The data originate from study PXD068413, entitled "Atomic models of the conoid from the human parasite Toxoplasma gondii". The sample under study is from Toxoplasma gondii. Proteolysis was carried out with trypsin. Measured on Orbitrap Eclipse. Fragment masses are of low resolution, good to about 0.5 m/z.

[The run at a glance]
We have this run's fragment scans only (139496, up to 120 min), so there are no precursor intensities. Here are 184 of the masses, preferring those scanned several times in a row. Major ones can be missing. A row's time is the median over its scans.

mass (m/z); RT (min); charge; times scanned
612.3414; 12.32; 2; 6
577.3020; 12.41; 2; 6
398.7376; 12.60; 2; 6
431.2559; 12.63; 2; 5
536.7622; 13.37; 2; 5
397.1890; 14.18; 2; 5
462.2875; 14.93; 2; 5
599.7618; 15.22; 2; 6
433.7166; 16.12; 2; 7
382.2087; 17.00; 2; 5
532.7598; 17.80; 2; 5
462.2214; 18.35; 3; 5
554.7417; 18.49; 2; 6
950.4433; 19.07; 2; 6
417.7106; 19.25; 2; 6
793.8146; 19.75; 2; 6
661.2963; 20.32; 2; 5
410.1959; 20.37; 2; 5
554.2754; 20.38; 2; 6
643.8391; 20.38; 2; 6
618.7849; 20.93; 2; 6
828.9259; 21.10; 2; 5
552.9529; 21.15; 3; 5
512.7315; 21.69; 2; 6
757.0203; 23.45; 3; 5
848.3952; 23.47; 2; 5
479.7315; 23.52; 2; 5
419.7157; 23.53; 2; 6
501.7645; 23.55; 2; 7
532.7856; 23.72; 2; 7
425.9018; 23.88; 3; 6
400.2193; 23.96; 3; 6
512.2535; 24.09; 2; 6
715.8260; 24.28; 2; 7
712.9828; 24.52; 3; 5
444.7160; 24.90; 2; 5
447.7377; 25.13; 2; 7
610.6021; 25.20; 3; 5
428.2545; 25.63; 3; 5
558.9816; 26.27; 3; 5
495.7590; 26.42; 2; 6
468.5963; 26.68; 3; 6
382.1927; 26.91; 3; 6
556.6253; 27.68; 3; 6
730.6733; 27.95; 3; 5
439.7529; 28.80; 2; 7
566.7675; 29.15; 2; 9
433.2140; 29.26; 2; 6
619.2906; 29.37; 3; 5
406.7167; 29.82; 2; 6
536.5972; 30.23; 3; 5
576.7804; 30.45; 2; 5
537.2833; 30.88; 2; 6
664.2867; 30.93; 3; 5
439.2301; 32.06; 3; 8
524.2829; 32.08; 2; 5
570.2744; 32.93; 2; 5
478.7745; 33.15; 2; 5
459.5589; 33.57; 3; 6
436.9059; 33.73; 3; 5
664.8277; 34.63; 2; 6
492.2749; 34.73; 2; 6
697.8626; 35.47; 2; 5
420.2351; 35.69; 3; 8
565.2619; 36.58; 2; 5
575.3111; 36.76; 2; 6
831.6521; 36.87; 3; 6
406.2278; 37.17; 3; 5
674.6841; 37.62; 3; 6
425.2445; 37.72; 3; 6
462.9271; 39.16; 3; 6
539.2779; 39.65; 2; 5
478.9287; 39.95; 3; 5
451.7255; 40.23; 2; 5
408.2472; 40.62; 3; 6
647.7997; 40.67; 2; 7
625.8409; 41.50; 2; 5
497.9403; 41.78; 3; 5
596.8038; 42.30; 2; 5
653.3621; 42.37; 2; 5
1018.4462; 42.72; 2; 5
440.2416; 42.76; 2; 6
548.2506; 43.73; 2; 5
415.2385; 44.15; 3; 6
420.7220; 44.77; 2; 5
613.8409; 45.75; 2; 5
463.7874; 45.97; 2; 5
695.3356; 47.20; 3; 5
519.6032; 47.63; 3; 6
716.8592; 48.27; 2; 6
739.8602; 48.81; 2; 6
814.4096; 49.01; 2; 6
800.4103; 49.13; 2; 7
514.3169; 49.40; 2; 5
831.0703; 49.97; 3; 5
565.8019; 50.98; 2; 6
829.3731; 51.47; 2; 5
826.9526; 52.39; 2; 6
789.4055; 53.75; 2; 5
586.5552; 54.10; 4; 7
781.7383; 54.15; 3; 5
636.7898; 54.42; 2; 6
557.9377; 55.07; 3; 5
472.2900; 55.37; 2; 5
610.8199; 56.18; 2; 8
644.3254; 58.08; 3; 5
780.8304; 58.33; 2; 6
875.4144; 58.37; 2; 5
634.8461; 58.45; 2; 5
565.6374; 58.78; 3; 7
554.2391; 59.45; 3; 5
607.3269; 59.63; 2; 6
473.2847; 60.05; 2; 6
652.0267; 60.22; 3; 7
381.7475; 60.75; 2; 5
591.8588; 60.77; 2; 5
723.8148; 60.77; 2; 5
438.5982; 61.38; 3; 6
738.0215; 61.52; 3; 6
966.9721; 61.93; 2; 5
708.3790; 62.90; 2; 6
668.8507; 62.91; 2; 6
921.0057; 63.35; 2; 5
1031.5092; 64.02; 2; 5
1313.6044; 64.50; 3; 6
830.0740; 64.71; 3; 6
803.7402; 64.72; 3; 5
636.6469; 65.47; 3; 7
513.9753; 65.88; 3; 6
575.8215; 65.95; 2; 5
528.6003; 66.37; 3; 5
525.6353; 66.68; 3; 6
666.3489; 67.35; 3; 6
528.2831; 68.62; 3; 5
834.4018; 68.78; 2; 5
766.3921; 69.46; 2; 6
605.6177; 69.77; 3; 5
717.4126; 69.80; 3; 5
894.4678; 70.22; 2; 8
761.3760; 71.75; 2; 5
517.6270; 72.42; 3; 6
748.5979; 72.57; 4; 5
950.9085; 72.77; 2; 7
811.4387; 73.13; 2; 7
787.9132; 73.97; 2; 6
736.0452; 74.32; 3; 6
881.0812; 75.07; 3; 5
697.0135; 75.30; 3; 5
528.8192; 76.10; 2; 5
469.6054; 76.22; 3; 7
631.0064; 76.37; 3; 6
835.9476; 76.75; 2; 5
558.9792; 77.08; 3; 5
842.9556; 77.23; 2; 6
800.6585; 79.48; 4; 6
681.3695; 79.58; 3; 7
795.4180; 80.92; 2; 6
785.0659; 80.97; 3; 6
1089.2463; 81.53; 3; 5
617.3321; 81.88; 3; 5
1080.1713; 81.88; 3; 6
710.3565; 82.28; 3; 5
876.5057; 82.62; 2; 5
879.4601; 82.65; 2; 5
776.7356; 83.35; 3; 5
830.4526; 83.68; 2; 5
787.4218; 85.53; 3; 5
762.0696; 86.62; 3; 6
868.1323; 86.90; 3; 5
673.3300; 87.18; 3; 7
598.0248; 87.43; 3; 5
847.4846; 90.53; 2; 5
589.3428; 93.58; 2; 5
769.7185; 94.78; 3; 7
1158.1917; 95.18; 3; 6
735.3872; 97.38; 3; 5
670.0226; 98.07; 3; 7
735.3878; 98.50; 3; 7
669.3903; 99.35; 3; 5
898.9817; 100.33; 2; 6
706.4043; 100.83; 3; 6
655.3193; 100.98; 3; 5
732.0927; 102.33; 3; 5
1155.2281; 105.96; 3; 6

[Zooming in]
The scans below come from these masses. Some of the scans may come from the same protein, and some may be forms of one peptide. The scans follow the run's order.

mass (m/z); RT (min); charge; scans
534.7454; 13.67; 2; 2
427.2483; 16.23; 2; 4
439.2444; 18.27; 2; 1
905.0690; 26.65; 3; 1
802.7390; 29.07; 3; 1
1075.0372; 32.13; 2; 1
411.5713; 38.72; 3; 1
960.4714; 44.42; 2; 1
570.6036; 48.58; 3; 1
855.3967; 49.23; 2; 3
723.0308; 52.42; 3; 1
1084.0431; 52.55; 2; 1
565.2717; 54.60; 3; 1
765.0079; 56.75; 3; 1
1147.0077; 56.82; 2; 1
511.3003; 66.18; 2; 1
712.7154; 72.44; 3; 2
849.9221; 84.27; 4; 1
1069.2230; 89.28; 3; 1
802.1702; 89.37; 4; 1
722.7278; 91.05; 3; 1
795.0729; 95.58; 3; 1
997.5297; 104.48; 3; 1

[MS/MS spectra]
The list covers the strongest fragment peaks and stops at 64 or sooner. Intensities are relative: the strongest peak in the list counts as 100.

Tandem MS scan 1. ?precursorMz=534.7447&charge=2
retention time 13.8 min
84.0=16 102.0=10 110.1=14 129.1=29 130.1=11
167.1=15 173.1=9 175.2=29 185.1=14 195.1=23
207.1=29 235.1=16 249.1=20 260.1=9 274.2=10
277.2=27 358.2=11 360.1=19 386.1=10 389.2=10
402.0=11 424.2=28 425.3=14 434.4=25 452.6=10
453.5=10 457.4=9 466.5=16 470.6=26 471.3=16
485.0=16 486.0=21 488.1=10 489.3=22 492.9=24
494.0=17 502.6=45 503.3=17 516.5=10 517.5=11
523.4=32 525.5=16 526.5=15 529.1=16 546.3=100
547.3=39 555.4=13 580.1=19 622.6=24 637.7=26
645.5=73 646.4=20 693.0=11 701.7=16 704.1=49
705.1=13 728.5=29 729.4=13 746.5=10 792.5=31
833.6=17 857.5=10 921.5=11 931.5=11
Labelled peaks: 175.2 y1; 249.1 a2; 274.2 y2; 277.2 b2; 424.2 b3; 489.3 y4; 523.4 b4; 546.3 y5; 547.3 y5 13C; 645.5 y6; 646.4 y6 13C; 792.5 y7; 921.5 y8
Proposed peptide: M[Oxidation]EM[Oxidation]VGSQVR (0.99)
Protein: Helicase associated domain (Ha2) protein (TGME49_318440, A0A125YMN8)

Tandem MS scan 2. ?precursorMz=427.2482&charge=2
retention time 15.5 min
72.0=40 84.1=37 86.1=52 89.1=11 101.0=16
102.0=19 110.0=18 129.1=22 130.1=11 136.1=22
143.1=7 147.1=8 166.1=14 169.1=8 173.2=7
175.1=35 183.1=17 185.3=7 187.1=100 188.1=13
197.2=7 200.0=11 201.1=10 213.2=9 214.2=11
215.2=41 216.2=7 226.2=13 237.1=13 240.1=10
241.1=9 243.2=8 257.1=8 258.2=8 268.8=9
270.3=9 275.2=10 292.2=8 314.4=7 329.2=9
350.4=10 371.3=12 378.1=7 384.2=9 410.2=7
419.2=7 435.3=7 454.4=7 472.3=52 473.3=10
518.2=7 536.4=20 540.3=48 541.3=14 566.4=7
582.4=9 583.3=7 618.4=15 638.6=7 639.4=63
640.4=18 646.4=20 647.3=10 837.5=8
Labelled peaks: 72.0 imm. V; 86.1 imm. L/I; 110.0 imm. H; 175.1 y1; 187.1 a2; 197.2 b2-18; 215.2 b2; 314.4 b3; 410.2 y3-17; 540.3 y4; 541.3 y4 13C; 639.4 y5; 640.4 y5 13C
Proposed peptide: TLVLHDR (0.70)
Protein: Helicase associated domain (Ha2) protein (TGME49_318440, A0A125YMN8), if the peptide is right

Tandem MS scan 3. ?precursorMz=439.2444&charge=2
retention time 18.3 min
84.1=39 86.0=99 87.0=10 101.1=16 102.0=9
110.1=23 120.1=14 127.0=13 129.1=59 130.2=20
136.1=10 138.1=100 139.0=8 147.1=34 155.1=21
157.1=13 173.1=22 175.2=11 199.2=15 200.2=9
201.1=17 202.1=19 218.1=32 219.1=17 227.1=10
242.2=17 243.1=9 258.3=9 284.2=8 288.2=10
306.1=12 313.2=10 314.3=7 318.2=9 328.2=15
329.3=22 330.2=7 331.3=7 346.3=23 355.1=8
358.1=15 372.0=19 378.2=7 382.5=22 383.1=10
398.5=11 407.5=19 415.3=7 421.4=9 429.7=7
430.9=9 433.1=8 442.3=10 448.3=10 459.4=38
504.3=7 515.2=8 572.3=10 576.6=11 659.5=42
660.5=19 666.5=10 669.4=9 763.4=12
Labelled peaks: 86.0 imm. L/I; 129.1 y1-18; 147.1 y1; 201.1 b2-18 or y2-17; 218.1 y2; 219.1 b2; 288.2 b3-18; 306.1 b3; 346.3 y3; 442.3 y4-17; 459.4 y4; 504.3 a5; 572.3 y5; 659.5 y6
Proposed peptide: AM[Oxidation]SILQAK (0.99)
Protein: Helicase associated domain (Ha2) protein (TGME49_318440, A0A125YMN8)

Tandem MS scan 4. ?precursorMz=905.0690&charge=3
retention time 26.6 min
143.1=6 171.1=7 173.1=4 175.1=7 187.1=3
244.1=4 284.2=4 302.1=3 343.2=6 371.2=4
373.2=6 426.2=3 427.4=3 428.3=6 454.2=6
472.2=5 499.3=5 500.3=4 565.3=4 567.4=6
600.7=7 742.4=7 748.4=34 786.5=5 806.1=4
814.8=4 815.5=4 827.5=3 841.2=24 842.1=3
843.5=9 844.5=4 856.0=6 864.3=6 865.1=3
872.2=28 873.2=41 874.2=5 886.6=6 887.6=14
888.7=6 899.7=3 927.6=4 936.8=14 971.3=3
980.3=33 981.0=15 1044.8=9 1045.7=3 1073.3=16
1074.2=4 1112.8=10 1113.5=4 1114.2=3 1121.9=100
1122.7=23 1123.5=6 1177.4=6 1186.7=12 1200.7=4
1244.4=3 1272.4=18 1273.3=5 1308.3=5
Labelled peaks: 143.1 a2; 171.1 b2; 175.1 y1; 343.2 b4; 371.2 y3-17; 454.2 b5-18; 472.2 b5; 567.4 y5-17; 748.4 y22^3 or b17-18^2; 786.5 y14^2; 843.5 y16^2; 872.2 y17^2 or y26^3; 886.6 b19^2; 936.8 y18^2; 980.3 y19^2; 1044.8 y20^2; 1073.3 y21^2; 1112.8 y22-18^2 or y22-17^2; 1114.2 b23^2; 1121.9 y22^2; 1200.7 y10; 1272.4 y25^2
Proposed peptide: VAGDEPGESEGGGAANDEEEQTPVGRR (0.99)
Protein: Helicase associated domain (Ha2) protein (TGME49_318440, A0A125YMN8)

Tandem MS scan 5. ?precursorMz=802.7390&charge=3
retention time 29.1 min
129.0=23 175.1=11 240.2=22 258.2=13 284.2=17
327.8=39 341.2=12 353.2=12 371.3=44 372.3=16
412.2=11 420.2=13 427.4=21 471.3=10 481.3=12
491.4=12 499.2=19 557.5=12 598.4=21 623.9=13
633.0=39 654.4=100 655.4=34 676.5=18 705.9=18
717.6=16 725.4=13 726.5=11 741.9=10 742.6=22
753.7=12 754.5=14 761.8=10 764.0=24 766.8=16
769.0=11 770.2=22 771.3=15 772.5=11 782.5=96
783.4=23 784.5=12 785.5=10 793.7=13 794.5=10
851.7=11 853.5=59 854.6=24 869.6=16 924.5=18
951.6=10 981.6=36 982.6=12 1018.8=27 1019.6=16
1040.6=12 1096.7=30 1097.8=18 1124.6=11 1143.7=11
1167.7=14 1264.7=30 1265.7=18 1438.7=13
Labelled peaks: 175.1 y1; 240.2 b2-18; 258.2 b2; 327.8 y6^2; 353.2 b3-18; 371.3 b3; 372.3 b3 13C; 420.2 y4; 427.4 y9^2; 491.4 y11^2; 557.5 y5; 623.9 y14-18^2; 633.0 y14^2; 654.4 y6; 655.4 y6 13C; 676.5 y15^2; 725.4 y7; 741.9 b15^2; 782.5 y8; 783.4 y8 13C; 853.5 y9; 854.6 y9 13C; 869.6 b8 or y19^2; 924.5 y10; 951.6 b9-17; 981.6 y11; 982.6 y11 13C; 1018.8 y22^2; 1096.7 y12; 1097.8 y12 13C; 1124.6 b11-18; 1167.7 y13; 1264.7 y14; 1265.7 y14 13C; 1438.7 y16
Proposed peptide: EKLPNSTVVSSPADGAAGAPHSGTR (0.99)
Protein: Helicase associated domain (Ha2) protein (TGME49_318440, A0A125YMN8)

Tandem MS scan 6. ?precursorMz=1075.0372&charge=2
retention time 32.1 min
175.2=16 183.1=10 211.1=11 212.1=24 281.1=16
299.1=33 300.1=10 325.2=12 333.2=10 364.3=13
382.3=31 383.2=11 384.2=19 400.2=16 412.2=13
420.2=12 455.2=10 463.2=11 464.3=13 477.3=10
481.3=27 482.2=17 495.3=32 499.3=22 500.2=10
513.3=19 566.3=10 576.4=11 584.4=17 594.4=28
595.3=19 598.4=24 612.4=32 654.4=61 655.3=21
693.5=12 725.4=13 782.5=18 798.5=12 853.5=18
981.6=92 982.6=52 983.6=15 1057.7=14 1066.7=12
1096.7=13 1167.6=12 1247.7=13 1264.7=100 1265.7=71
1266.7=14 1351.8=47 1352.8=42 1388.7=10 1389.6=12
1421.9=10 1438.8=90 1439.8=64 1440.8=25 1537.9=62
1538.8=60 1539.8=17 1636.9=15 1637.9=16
Compared with scan 5, the neutral mass is about 257.14 Da lighter. The peaks in common include scan 5's y7, y8, y9, y11, y12, y13, y14 and y16.
Labelled peaks: 175.2 y1; 183.1 a2; 211.1 b2; 325.2 b3; 333.2 y3; 412.2 b4; 420.2 y4; 495.3 b5-18; 513.3 b5; 584.4 y13^2 or a6; 594.4 b6-18; 612.4 b6; 654.4 y6; 655.3 y6 13C; 693.5 b7-18; 725.4 y7; 782.5 y8; 798.5 b8; 853.5 y9; 981.6 y11; 1096.7 y12; 1167.6 y13; 1247.7 y14-17; 1264.7 y14; 1265.7 y14 13C; 1351.8 y15; 1352.8 y15 13C; 1438.8 y16; 1439.8 y16 13C; 1537.9 y17; 1538.8 y17 13C; 1636.9 y18; 1637.9 y18 13C
Proposed peptide: LPNSTVVSSPADGAAGAPHSGTR (0.99)
Protein: Helicase associated domain (Ha2) protein (TGME49_318440, A0A125YMN8)

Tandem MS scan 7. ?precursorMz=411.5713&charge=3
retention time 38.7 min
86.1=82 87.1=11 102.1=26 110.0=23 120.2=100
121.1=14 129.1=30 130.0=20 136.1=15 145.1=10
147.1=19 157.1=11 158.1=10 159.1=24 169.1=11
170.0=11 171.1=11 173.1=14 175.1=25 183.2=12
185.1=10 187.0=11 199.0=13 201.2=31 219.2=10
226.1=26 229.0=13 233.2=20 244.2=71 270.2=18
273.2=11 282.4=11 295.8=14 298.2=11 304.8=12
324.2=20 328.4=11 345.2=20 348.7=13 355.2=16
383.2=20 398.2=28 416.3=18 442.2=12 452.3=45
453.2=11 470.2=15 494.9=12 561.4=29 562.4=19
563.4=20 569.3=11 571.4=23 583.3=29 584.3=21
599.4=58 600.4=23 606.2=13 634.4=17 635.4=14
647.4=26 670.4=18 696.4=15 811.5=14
Labelled peaks: 86.1 imm. L/I; 120.2 imm. F; 129.1 a1 or y1-18; 147.1 y1; 244.2 y2; 270.2 b2; 282.4 y5^2; 345.2 y3; 383.2 b3; 398.2 y4-18; 416.3 y4; 452.3 b4-18; 453.2 b4-18 13C; 563.4 y5; 599.4 b5; 600.4 b5 13C; 634.4 y6; 670.4 b6
Proposed peptide: RLLSEAFATPK (0.99)
Protein: Helicase associated domain (Ha2) protein (TGME49_318440, A0A125YMN8)

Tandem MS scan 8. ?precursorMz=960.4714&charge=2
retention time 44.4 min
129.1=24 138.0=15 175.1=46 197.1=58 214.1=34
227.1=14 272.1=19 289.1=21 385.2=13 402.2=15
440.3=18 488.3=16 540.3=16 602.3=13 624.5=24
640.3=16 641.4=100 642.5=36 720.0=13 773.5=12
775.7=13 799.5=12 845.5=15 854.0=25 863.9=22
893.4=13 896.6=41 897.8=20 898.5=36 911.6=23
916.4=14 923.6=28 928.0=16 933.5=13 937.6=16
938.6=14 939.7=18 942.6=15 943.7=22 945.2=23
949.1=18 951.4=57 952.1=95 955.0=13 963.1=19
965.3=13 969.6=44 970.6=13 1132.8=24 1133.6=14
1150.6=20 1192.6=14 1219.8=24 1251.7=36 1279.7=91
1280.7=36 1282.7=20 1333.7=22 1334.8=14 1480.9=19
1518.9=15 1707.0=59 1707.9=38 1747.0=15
Labelled peaks: 175.1 y1; 197.1 b2-17; 214.1 b2; 272.1 y3-17; 289.1 y3; 385.2 y4-17; 402.2 y4; 440.3 b4; 540.3 b10^2; 624.5 y7-17; 640.3 b12^2; 641.4 y7; 642.5 y7 13C; 854.0 y17^2; 898.5 y10; 933.5 b8-18; 969.6 y11; 970.6 y11 13C; 1132.8 y12; 1150.6 b11; 1219.8 y13; 1279.7 b12; 1280.7 b12 13C; 1333.7 y14; 1334.8 y14 13C; 1480.9 y15; 1518.9 b15; 1707.0 y17; 1707.9 y17 13C
Proposed peptide: GRPEFNSYAGAEPAAIGGR (0.99)
Protein: Helicase associated domain (Ha2) protein (TGME49_318440, A0A125YMN8)

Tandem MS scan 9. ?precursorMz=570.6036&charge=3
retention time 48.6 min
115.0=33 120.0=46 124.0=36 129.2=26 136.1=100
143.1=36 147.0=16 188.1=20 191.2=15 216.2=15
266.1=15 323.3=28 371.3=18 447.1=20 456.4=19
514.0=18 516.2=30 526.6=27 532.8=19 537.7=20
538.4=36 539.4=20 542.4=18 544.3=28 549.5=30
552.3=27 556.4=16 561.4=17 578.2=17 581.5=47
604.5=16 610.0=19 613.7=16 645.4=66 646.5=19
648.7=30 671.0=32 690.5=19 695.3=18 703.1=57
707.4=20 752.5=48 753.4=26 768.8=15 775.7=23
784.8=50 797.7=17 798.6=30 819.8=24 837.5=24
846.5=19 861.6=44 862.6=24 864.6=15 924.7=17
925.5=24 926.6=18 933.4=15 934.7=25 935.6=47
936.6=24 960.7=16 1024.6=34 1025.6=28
Labelled peaks: 115.0 a2; 136.1 imm. Y; 143.1 b2; 323.3 y5^2; 581.5 y9^2; 610.0 y10^2; 645.4 y5; 646.5 y5 13C; 703.1 y12^2; 768.8 b14^2; 784.8 y13^2; 861.6 y7; 862.6 y7 13C; 1024.6 y8; 1025.6 y8 13C
Proposed peptide: AAYDAGHYSEPLM[Oxidation]LR (0.99)
Protein: Helicase associated domain (Ha2) protein (TGME49_318440, A0A125YMN8)

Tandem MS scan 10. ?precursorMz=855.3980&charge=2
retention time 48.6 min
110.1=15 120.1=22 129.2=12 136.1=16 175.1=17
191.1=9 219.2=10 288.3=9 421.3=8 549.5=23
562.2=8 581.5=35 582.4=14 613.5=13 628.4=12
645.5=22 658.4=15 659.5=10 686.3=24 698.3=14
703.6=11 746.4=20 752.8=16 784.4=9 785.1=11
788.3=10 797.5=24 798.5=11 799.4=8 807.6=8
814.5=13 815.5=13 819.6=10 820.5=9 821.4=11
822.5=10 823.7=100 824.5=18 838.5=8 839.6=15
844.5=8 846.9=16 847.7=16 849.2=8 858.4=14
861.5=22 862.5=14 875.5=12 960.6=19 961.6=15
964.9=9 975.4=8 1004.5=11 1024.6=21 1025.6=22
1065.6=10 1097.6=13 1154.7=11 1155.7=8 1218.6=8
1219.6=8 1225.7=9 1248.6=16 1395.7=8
Same neutral mass as scan 9, at another charge and at about the same time. The peaks in common include that scan's y5, y7, y8, y9^2 and y13^2.
Labelled peaks: 110.1 imm. H; 136.1 imm. Y; 175.1 y1; 288.3 y2; 421.3 b4; 581.5 y9^2; 628.4 y5-17; 645.5 y5; 686.3 b7; 784.4 y13^2; 844.5 y7-17; 849.2 b8; 861.5 y7; 862.5 y7 13C; 1024.6 y8; 1065.6 b10; 1218.6 y10; 1219.6 y10 13C
Proposed peptide: AAYDAGHYSEPLM[Oxidation]LR (0.99)
Protein: Helicase associated domain (Ha2) protein (TGME49_318440, A0A125YMN8)

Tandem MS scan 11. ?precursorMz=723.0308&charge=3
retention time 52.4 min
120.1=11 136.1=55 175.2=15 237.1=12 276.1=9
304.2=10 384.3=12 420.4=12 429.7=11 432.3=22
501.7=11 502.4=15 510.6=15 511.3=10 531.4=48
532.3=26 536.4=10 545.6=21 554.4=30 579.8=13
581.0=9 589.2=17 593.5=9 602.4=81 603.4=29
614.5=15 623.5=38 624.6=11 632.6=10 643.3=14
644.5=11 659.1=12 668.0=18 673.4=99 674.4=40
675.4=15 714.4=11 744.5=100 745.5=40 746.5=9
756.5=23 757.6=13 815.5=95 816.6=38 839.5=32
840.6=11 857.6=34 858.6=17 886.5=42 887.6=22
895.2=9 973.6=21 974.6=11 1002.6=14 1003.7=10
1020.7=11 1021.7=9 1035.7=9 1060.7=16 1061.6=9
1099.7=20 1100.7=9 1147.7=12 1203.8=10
Labelled peaks: 120.1 imm. F; 136.1 imm. Y; 175.2 y1; 304.2 y2; 384.3 b3; 432.3 y3; 531.4 y4; 545.6 b10-18^2; 554.4 b10^2; 602.4 y5; 603.4 y5 13C; 643.3 b6; 668.0 b13-18^2; 673.4 y6; 674.4 y6 13C; 744.5 y7; 745.5 y7 13C; 756.5 b7; 757.6 b7 13C; 815.5 y8; 816.6 y8 13C; 839.5 b8-18; 840.6 b8-18 13C; 857.6 b8; 858.6 b8 13C; 886.5 y9; 887.6 y9 13C; 973.6 y10; 974.6 y10 13C; 1020.7 b9; 1021.7 b9 13C; 1060.7 y11; 1061.6 y11 13C; 1147.7 y12
Proposed peptide: FVHSTALTYSSSAAAAAVQER (0.99)
Protein: Helicase associated domain (Ha2) protein (TGME49_318440, A0A125YMN8)

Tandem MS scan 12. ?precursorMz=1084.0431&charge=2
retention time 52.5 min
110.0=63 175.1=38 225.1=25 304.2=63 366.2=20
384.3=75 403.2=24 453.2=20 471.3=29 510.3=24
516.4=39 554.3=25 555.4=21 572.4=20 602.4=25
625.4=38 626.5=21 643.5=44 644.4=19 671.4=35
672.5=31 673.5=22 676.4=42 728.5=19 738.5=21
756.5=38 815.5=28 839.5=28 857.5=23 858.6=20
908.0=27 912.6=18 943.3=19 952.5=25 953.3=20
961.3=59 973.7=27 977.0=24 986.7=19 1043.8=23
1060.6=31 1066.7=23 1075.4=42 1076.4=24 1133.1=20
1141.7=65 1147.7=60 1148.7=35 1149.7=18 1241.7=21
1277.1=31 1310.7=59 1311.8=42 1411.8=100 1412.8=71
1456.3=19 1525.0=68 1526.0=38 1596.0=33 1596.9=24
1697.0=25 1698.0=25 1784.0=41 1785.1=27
The same neutral mass as scan 11, in a different charge state and at about the same time. Recurring here: scan 11's y1, y2, y5, y6, y8, y10, y11 and y12.
Labelled peaks: 110.0 imm. H; 175.1 y1; 304.2 y2; 366.2 b3-18; 384.3 b3; 453.2 b4-18; 471.3 b4; 554.3 b5-18; 572.4 b5; 602.4 y5; 625.4 b6-18; 626.5 b6-18 13C; 643.5 b6; 644.4 b6 13C; 673.5 y6; 728.5 a7; 738.5 b7-18; 756.5 b7; 815.5 y8; 839.5 b8-18; 857.5 b8; 961.3 y19^2; 973.7 y10; 1060.6 y11; 1075.4 prec-18^2; 1147.7 y12; 1148.7 y12 13C; 1310.7 y13; 1311.8 y13 13C; 1411.8 y14; 1412.8 y14 13C; 1525.0 y15; 1526.0 y15 13C; 1596.0 y16; 1596.9 y16 13C; 1697.0 y17; 1698.0 y17 13C; 1784.0 y18; 1785.1 y18 13C
Proposed peptide: FVHSTALTYSSSAAAAAVQER (0.99)
Protein: Helicase associated domain (Ha2) protein (TGME49_318440, A0A125YMN8)

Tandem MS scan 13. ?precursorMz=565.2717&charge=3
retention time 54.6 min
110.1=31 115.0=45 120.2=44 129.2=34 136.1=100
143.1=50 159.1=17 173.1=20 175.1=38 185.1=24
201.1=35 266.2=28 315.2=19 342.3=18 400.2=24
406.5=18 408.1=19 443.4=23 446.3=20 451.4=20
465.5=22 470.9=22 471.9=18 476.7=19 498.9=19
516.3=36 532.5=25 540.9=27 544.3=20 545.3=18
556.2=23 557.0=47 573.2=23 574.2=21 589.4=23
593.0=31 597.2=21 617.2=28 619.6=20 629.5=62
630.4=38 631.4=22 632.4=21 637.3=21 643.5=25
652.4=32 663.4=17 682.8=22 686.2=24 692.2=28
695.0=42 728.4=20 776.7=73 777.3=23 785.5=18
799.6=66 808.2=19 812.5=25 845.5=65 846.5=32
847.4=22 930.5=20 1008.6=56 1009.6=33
Relative to scan 10, the neutral mass is about 15.99 Da lighter. Shared peaks include scan 10's y1. Shifted by that mass, divided by the ion's charge: scan 10's y5 to 629.5, y7 to 845.5, y8 to 1008.6, y13^2 to 776.7.
Labelled peaks: 110.1 imm. H; 115.0 a2; 136.1 imm. Y; 143.1 b2; 175.1 y1; 315.2 y5^2; 629.5 y5; 637.3 y11^2; 695.0 y12^2; 776.7 y13^2; 845.5 y7; 846.5 y7 13C; 1008.6 y8; 1009.6 y8 13C
Proposed peptide: AAYDAGHYSEPLMLR (0.99)
Protein: Helicase associated domain (Ha2) protein (TGME49_318440, A0A125YMN8)

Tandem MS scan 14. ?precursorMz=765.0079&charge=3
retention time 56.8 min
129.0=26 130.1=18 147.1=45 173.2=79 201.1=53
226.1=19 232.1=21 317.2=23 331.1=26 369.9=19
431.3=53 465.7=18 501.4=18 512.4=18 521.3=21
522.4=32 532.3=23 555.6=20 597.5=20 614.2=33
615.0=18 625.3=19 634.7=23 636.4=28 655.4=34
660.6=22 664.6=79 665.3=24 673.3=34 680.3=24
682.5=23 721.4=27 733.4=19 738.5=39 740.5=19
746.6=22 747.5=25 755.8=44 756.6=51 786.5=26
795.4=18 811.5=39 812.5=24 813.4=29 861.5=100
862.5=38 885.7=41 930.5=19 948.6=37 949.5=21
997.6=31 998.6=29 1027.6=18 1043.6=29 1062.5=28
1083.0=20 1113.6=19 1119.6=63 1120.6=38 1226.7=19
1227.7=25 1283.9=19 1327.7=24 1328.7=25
Labelled peaks: 147.1 y1; 232.1 b2; 431.3 y7^2; 521.3 y4; 522.4 b10-18^2; 532.3 b5; 636.4 y5; 664.6 b13-18^2; 673.3 b13^2; 747.5 y6-17; 756.6 b15-18^2; 861.5 y7; 862.5 y7 13C; 948.6 y8; 949.5 y8 13C; 1043.6 b10-18; 1062.5 y9; 1119.6 y10; 1120.6 y10 13C; 1327.7 b13-18
Proposed peptide: AC[Carbamidomethyl]NADVDTLTLGNSPQDDC[Carbamidomethyl]VK (0.99)
Protein: Helicase associated domain (Ha2) protein (TGME49_318440, A0A125YMN8)

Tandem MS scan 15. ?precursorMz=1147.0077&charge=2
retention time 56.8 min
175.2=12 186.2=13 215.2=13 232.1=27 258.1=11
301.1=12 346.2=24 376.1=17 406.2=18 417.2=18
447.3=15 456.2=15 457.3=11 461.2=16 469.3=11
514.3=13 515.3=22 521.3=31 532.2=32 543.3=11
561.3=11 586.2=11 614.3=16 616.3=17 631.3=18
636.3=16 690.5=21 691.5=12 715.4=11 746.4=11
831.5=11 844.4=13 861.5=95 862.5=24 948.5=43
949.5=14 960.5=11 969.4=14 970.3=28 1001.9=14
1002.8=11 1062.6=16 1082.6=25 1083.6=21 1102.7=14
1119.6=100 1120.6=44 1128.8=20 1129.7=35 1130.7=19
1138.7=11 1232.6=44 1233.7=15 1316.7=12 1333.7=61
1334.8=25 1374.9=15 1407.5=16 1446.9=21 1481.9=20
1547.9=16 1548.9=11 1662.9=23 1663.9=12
Same neutral mass as scan 14, at another charge and at about the same time. Recurring here: that scan's b2, b5, y4, y5, y7, y8, y9 and y10.
Labelled peaks: 232.1 b2; 346.2 b3; 406.2 y3; 417.2 b4; 514.3 b5-18; 515.3 b5-17; 521.3 y4; 532.2 b5; 614.3 b6-17; 631.3 b6; 636.3 y5; 746.4 b7; 844.4 y7-17; 861.5 y7; 862.5 y7 13C; 948.5 y8; 949.5 y8 13C; 960.5 b9; 1062.6 y9; 1119.6 y10; 1120.6 y10 13C; 1232.6 y11; 1233.7 y11 13C; 1316.7 y12-17; 1333.7 y12; 1334.8 y12 13C; 1446.9 y13; 1547.9 y14; 1548.9 y14 13C; 1662.9 y15; 1663.9 y15 13C
Proposed peptide: AC[Carbamidomethyl]NADVDTLTLGNSPQDDC[Carbamidomethyl]VK (0.99)
Protein: Helicase associated domain (Ha2) protein (TGME49_318440, A0A125YMN8)

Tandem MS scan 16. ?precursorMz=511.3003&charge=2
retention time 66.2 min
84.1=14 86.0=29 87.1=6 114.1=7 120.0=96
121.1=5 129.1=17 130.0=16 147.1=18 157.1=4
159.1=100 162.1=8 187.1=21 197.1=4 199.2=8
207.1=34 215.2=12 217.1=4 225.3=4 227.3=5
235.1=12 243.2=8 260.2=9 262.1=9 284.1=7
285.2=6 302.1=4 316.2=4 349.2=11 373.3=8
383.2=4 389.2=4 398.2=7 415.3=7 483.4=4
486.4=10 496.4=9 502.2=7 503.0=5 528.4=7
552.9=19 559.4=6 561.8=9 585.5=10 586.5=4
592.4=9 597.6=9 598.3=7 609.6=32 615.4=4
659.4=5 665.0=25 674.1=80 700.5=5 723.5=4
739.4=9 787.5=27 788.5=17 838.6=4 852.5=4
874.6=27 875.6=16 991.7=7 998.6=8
Labelled peaks: 86.0 imm. L/I; 129.1 y1-18; 147.1 y1; 207.1 a2; 217.1 b2-18; 235.1 b2; 243.2 y2-17; 260.2 y2; 373.3 y3; 486.4 y4; 585.5 y5; 586.5 y5 13C; 700.5 y6; 787.5 y7; 788.5 y7 13C; 874.6 y8
Proposed peptide: FSSDVLLLK (0.99)
Protein: Helicase associated domain (Ha2) protein (TGME49_318440, A0A125YMN8)

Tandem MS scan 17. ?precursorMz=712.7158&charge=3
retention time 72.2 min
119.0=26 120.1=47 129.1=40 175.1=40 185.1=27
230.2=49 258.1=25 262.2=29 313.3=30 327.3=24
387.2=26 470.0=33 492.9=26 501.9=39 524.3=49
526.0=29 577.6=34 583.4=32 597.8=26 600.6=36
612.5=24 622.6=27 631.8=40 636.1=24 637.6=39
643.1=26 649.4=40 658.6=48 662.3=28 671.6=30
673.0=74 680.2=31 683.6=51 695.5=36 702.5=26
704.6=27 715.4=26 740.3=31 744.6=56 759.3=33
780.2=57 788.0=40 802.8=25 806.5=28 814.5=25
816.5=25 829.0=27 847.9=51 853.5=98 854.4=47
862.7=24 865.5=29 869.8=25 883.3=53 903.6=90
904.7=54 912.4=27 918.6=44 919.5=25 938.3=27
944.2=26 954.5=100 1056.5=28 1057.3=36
Labelled peaks: 120.1 imm. F; 175.1 y1; 230.2 b2; 577.6 y10^2; 740.3 y14^2; 806.5 y7; 847.9 y16^2; 883.3 y17^2; 903.6 y8; 904.7 y8 13C; 912.4 b10; 918.6 y18^2; 944.2 b19-18^2; 954.5 y19^2
Proposed peptide: TQAAATLALAAHLPNQFANGR (0.99)
Protein: Helicase associated domain (Ha2) protein (TGME49_318440, A0A125YMN8)

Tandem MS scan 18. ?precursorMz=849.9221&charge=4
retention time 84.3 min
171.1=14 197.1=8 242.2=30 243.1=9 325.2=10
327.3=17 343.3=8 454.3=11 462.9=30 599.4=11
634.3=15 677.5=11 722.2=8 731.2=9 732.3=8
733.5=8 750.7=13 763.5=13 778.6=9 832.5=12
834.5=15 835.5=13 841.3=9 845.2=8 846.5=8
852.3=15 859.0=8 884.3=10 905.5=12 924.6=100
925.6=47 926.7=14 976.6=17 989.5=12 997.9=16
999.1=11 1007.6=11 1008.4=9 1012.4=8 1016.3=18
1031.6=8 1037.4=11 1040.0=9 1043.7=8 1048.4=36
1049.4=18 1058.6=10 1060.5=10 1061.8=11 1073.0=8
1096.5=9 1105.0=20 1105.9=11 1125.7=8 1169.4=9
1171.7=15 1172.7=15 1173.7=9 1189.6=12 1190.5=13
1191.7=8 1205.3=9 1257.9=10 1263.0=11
Labelled peaks: 171.1 b2; 242.2 b3; 327.3 a4; 343.3 y3-18; 462.9 y8^2; 599.4 y5; 884.3 y15^2; 924.6 y8; 925.6 y8 13C; 989.5 b10; 997.9 y17^2; 1048.4 y18^2; 1060.5 b11; 1105.0 y19^2; 1169.4 y20^2; 1171.7 b22-18^2 or b12-18; 1189.6 b12
Proposed peptide: LGALTSDSEDAEITNLGHLM[Oxidation]M[Oxidation]QLPIDTHLTK (0.90)
Protein: Helicase associated domain (Ha2) protein (TGME49_318440, A0A125YMN8)

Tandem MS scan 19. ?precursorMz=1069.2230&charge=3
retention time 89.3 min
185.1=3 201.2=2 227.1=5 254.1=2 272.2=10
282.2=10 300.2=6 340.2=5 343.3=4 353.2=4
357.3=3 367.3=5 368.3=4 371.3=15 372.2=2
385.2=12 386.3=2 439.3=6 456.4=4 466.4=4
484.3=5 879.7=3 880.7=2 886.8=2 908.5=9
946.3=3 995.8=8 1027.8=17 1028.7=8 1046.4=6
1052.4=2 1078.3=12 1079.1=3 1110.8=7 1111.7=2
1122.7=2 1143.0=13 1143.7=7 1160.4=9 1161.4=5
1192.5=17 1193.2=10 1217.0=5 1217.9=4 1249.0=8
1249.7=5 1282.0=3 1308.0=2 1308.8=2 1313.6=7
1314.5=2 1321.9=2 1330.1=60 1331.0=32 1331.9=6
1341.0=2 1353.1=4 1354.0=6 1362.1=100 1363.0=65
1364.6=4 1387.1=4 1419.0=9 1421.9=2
Labelled peaks: 272.2 a3 or y3-17; 282.2 b3-18; 300.2 b3; 353.2 b4-18; 371.3 b4; 372.2 b4 13C; 385.2 y4-17; 386.3 y4-17 13C; 466.4 b5-18; 484.3 b5; 879.7 y18^2; 908.5 y27^3; 1027.8 y21^2; 1078.3 y22^2; 1143.0 y23^2 or b22-18^2; 1192.5 y24^2; 1249.0 y25^2; 1249.7 b12; 1362.1 y27^2
Proposed peptide: VSLALPEIVETPQAAEETLRGPGGM[Oxidation]SGPLGGR (0.90)
Protein: Helicase associated domain (Ha2) protein (TGME49_318440, A0A125YMN8)

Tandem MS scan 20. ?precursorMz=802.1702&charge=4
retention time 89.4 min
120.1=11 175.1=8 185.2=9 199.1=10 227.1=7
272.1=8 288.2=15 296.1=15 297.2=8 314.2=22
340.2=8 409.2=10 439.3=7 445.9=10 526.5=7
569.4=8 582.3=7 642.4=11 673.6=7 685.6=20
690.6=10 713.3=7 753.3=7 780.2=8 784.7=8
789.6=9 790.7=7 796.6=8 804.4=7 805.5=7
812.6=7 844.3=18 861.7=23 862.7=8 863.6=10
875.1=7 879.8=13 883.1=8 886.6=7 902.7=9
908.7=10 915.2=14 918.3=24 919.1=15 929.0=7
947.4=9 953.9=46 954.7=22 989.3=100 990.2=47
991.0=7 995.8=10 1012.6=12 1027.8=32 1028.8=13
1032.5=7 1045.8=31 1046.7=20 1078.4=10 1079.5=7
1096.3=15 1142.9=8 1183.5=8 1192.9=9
The same neutral mass as scan 19, in a different charge state and at about the same time. The peaks in common include scan 19's y18^2, y21^2 and y22^2.
Labelled peaks: 175.1 y1; 272.1 a3 or y3-17; 685.6 y21^3; 805.5 b8-18; 844.3 y17^2; 879.8 y18^2; 886.6 y10-18; 915.2 y19^2; 1027.8 y21^2; 1078.4 y22^2; 1142.9 y23^2 or b22-18^2
Proposed peptide: VSLALPEIVETPQAAEETLRGPGGM[Oxidation]SGPLGGR (0.90)
Protein: Helicase associated domain (Ha2) protein (TGME49_318440, A0A125YMN8)

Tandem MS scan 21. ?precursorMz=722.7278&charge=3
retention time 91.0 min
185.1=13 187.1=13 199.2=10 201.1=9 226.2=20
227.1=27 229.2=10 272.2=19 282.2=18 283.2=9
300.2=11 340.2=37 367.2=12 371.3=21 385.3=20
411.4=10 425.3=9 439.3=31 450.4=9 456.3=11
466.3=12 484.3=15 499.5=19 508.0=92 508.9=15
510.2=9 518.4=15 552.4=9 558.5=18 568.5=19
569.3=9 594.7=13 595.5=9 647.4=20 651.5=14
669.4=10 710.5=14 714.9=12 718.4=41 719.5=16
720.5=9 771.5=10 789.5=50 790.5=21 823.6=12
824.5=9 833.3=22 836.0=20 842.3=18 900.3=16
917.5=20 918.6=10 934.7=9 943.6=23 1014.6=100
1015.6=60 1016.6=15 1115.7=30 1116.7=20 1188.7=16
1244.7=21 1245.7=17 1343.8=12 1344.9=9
Compared with scan 19, the neutral mass is about 1039.49 Da lighter. The peaks in common include scan 19's b3, b4 and b5. Shifted by that mass, divided by the ion's charge: scan 19's y21^2 to 508.0 (y9^2 here), y22^2 to 558.5 (y10^2 here), y27^2 to 842.3 (y15^2 here).
Labelled peaks: 187.1 b2; 272.2 a3; 300.2 b3; 371.3 b4; 466.3 b5-18; 484.3 b5; 508.0 y9^2; 518.4 y4; 558.5 y10^2; 647.4 y5; 710.5 b7; 718.4 y6; 719.5 y6 13C; 789.5 y7; 790.5 y7 13C; 823.6 b8; 842.3 y15^2; 917.5 y8; 918.6 y8 13C; 1014.6 y9; 1015.6 y9 13C; 1115.7 y10; 1116.7 y10 13C; 1244.7 y11; 1245.7 y11 13C; 1343.8 y12; 1344.9 y12 13C
Proposed peptide: VSLALPEIVETPQAAEETLR (0.99)
Protein: Helicase associated domain (Ha2) protein (TGME49_318440, A0A125YMN8)

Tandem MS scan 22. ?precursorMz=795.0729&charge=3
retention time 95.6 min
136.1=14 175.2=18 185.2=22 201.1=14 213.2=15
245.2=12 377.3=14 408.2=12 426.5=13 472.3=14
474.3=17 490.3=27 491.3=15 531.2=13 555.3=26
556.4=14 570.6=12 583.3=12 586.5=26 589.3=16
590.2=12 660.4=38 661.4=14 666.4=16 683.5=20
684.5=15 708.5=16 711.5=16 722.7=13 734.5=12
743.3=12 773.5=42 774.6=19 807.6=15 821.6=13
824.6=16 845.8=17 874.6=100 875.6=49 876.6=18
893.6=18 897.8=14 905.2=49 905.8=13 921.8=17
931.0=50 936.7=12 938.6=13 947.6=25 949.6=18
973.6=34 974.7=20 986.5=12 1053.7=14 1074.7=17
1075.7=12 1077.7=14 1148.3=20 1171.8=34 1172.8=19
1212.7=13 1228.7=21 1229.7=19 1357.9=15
Labelled peaks: 136.1 imm. Y; 175.2 y1; 377.3 b3; 472.3 b4-18; 474.3 y3; 490.3 b4; 586.5 y10^2; 589.3 y4; 660.4 y5; 661.4 y5 13C; 734.5 b6; 773.5 y6; 774.6 y6 13C; 874.6 y7; 875.6 y7 13C; 947.6 y16^2; 973.6 y8; 974.7 y8 13C; 1074.7 y9; 1075.7 y9 13C; 1171.8 y10; 1172.8 y10 13C; 1212.7 b10; 1228.7 y11; 1229.7 y11 13C; 1357.9 y12
Proposed peptide: TM[Oxidation]KLPFYEEGPTVTLADLWR (0.99)
Protein: Helicase associated domain (Ha2) protein (TGME49_318440, A0A125YMN8)

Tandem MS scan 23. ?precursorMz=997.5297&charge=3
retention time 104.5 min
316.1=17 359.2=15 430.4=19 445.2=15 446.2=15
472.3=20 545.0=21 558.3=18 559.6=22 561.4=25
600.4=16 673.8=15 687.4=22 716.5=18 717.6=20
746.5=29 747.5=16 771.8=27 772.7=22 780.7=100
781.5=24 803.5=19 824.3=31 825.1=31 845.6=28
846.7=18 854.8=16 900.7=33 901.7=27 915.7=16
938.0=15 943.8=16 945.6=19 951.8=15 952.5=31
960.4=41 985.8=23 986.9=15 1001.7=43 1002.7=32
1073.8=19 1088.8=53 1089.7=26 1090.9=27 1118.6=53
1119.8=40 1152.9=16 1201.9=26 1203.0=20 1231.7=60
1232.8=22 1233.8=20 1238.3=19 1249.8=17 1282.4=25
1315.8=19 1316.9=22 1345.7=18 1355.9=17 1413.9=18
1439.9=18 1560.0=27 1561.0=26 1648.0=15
Labelled peaks: 545.0 y11^2; 558.3 b5; 561.4 y5; 687.4 b6; 746.5 y7; 747.5 y7 13C; 780.7 y15^2; 824.3 y16^2; 845.6 y8; 846.7 y8 13C; 1001.7 y10; 1002.7 y10 13C; 1073.8 b20^2; 1088.8 y11; 1089.7 y11 13C; 1118.6 b10; 1119.8 b10 13C; 1152.9 y22^2; 1201.9 y12; 1203.0 y12 13C; 1231.7 b11; 1232.8 b11 13C; 1315.8 y13; 1413.9 b27-18^2 or b13-18; 1560.0 y15; 1561.0 y15 13C
Proposed peptide: IPAFEETQSDLLSPFNLSGVVGKVESVK (0.99)
Protein: Helicase associated domain (Ha2) protein (TGME49_318440, A0A125YMN8)

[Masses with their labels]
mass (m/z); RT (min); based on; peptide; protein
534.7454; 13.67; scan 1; M[Oxidation]EM[Oxidation]VGSQVR; Helicase associated domain (Ha2) protein (A0A125YMN8)
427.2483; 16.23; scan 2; TLVLHDR (uncertain); Helicase associated domain (Ha2) protein (A0A125YMN8), if the peptide is right
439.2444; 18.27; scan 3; AM[Oxidation]SILQAK; Helicase associated domain (Ha2) protein (A0A125YMN8)
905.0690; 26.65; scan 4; VAGDEPGESEGGGAANDEEEQTPVGRR; Helicase associated domain (Ha2) protein (A0A125YMN8)
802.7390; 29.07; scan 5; EKLPNSTVVSSPADGAAGAPHSGTR; Helicase associated domain (Ha2) protein (A0A125YMN8)
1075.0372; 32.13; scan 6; LPNSTVVSSPADGAAGAPHSGTR; Helicase associated domain (Ha2) protein (A0A125YMN8)
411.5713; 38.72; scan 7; RLLSEAFATPK; Helicase associated domain (Ha2) protein (A0A125YMN8)
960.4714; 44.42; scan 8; GRPEFNSYAGAEPAAIGGR; Helicase associated domain (Ha2) protein (A0A125YMN8)
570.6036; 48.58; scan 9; AAYDAGHYSEPLM[Oxidation]LR; Helicase associated domain (Ha2) protein (A0A125YMN8)
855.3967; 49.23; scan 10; AAYDAGHYSEPLM[Oxidation]LR; Helicase associated domain (Ha2) protein (A0A125YMN8)
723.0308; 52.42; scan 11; FVHSTALTYSSSAAAAAVQER; Helicase associated domain (Ha2) protein (A0A125YMN8)
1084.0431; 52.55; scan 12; FVHSTALTYSSSAAAAAVQER; Helicase associated domain (Ha2) protein (A0A125YMN8)
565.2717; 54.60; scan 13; AAYDAGHYSEPLMLR; Helicase associated domain (Ha2) protein (A0A125YMN8)
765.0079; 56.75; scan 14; AC[Carbamidomethyl]NADVDTLTLGNSPQDDC[Carbamidomethyl]VK; Helicase associated domain (Ha2) protein (A0A125YMN8)
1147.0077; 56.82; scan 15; AC[Carbamidomethyl]NADVDTLTLGNSPQDDC[Carbamidomethyl]VK; Helicase associated domain (Ha2) protein (A0A125YMN8)
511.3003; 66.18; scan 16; FSSDVLLLK; Helicase associated domain (Ha2) protein (A0A125YMN8)
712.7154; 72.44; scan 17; TQAAATLALAAHLPNQFANGR; Helicase associated domain (Ha2) protein (A0A125YMN8)
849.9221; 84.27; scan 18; LGALTSDSEDAEITNLGHLM[Oxidation]M[Oxidation]QLPIDTHLTK; Helicase associated domain (Ha2) protein (A0A125YMN8)
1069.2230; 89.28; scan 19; VSLALPEIVETPQAAEETLRGPGGM[Oxidation]SGPLGGR; Helicase associated domain (Ha2) protein (A0A125YMN8)
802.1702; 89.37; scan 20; VSLALPEIVETPQAAEETLRGPGGM[Oxidation]SGPLGGR; Helicase associated domain (Ha2) protein (A0A125YMN8)
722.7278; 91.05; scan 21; VSLALPEIVETPQAAEETLR; Helicase associated domain (Ha2) protein (A0A125YMN8)
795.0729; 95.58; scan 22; TM[Oxidation]KLPFYEEGPTVTLADLWR; Helicase associated domain (Ha2) protein (A0A125YMN8)
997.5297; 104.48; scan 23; IPAFEETQSDLLSPFNLSGVVGKVESVK; Helicase associated domain (Ha2) protein (A0A125YMN8)

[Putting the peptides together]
- Scans 1, 3, 4, 5, 6, 7, 8, 9, 10, 11, 12, 13, 14, 15, 16, 17, 18, 19, 20, 21, 22 and 23: 17 peptides of Helicase associated domain (Ha2) protein (TGME49_318440, A0A125YMN8). These scans cover residues 913-943, 996-1010, 1144-1173, 1308-1332, 1372-1428, 1431-1462, 1653-1672, 1678-1688, 1779-1799, 1827-1854, 1857-1864 and 1913-1931 of its 2234 residues. Scan 2 may belong here too.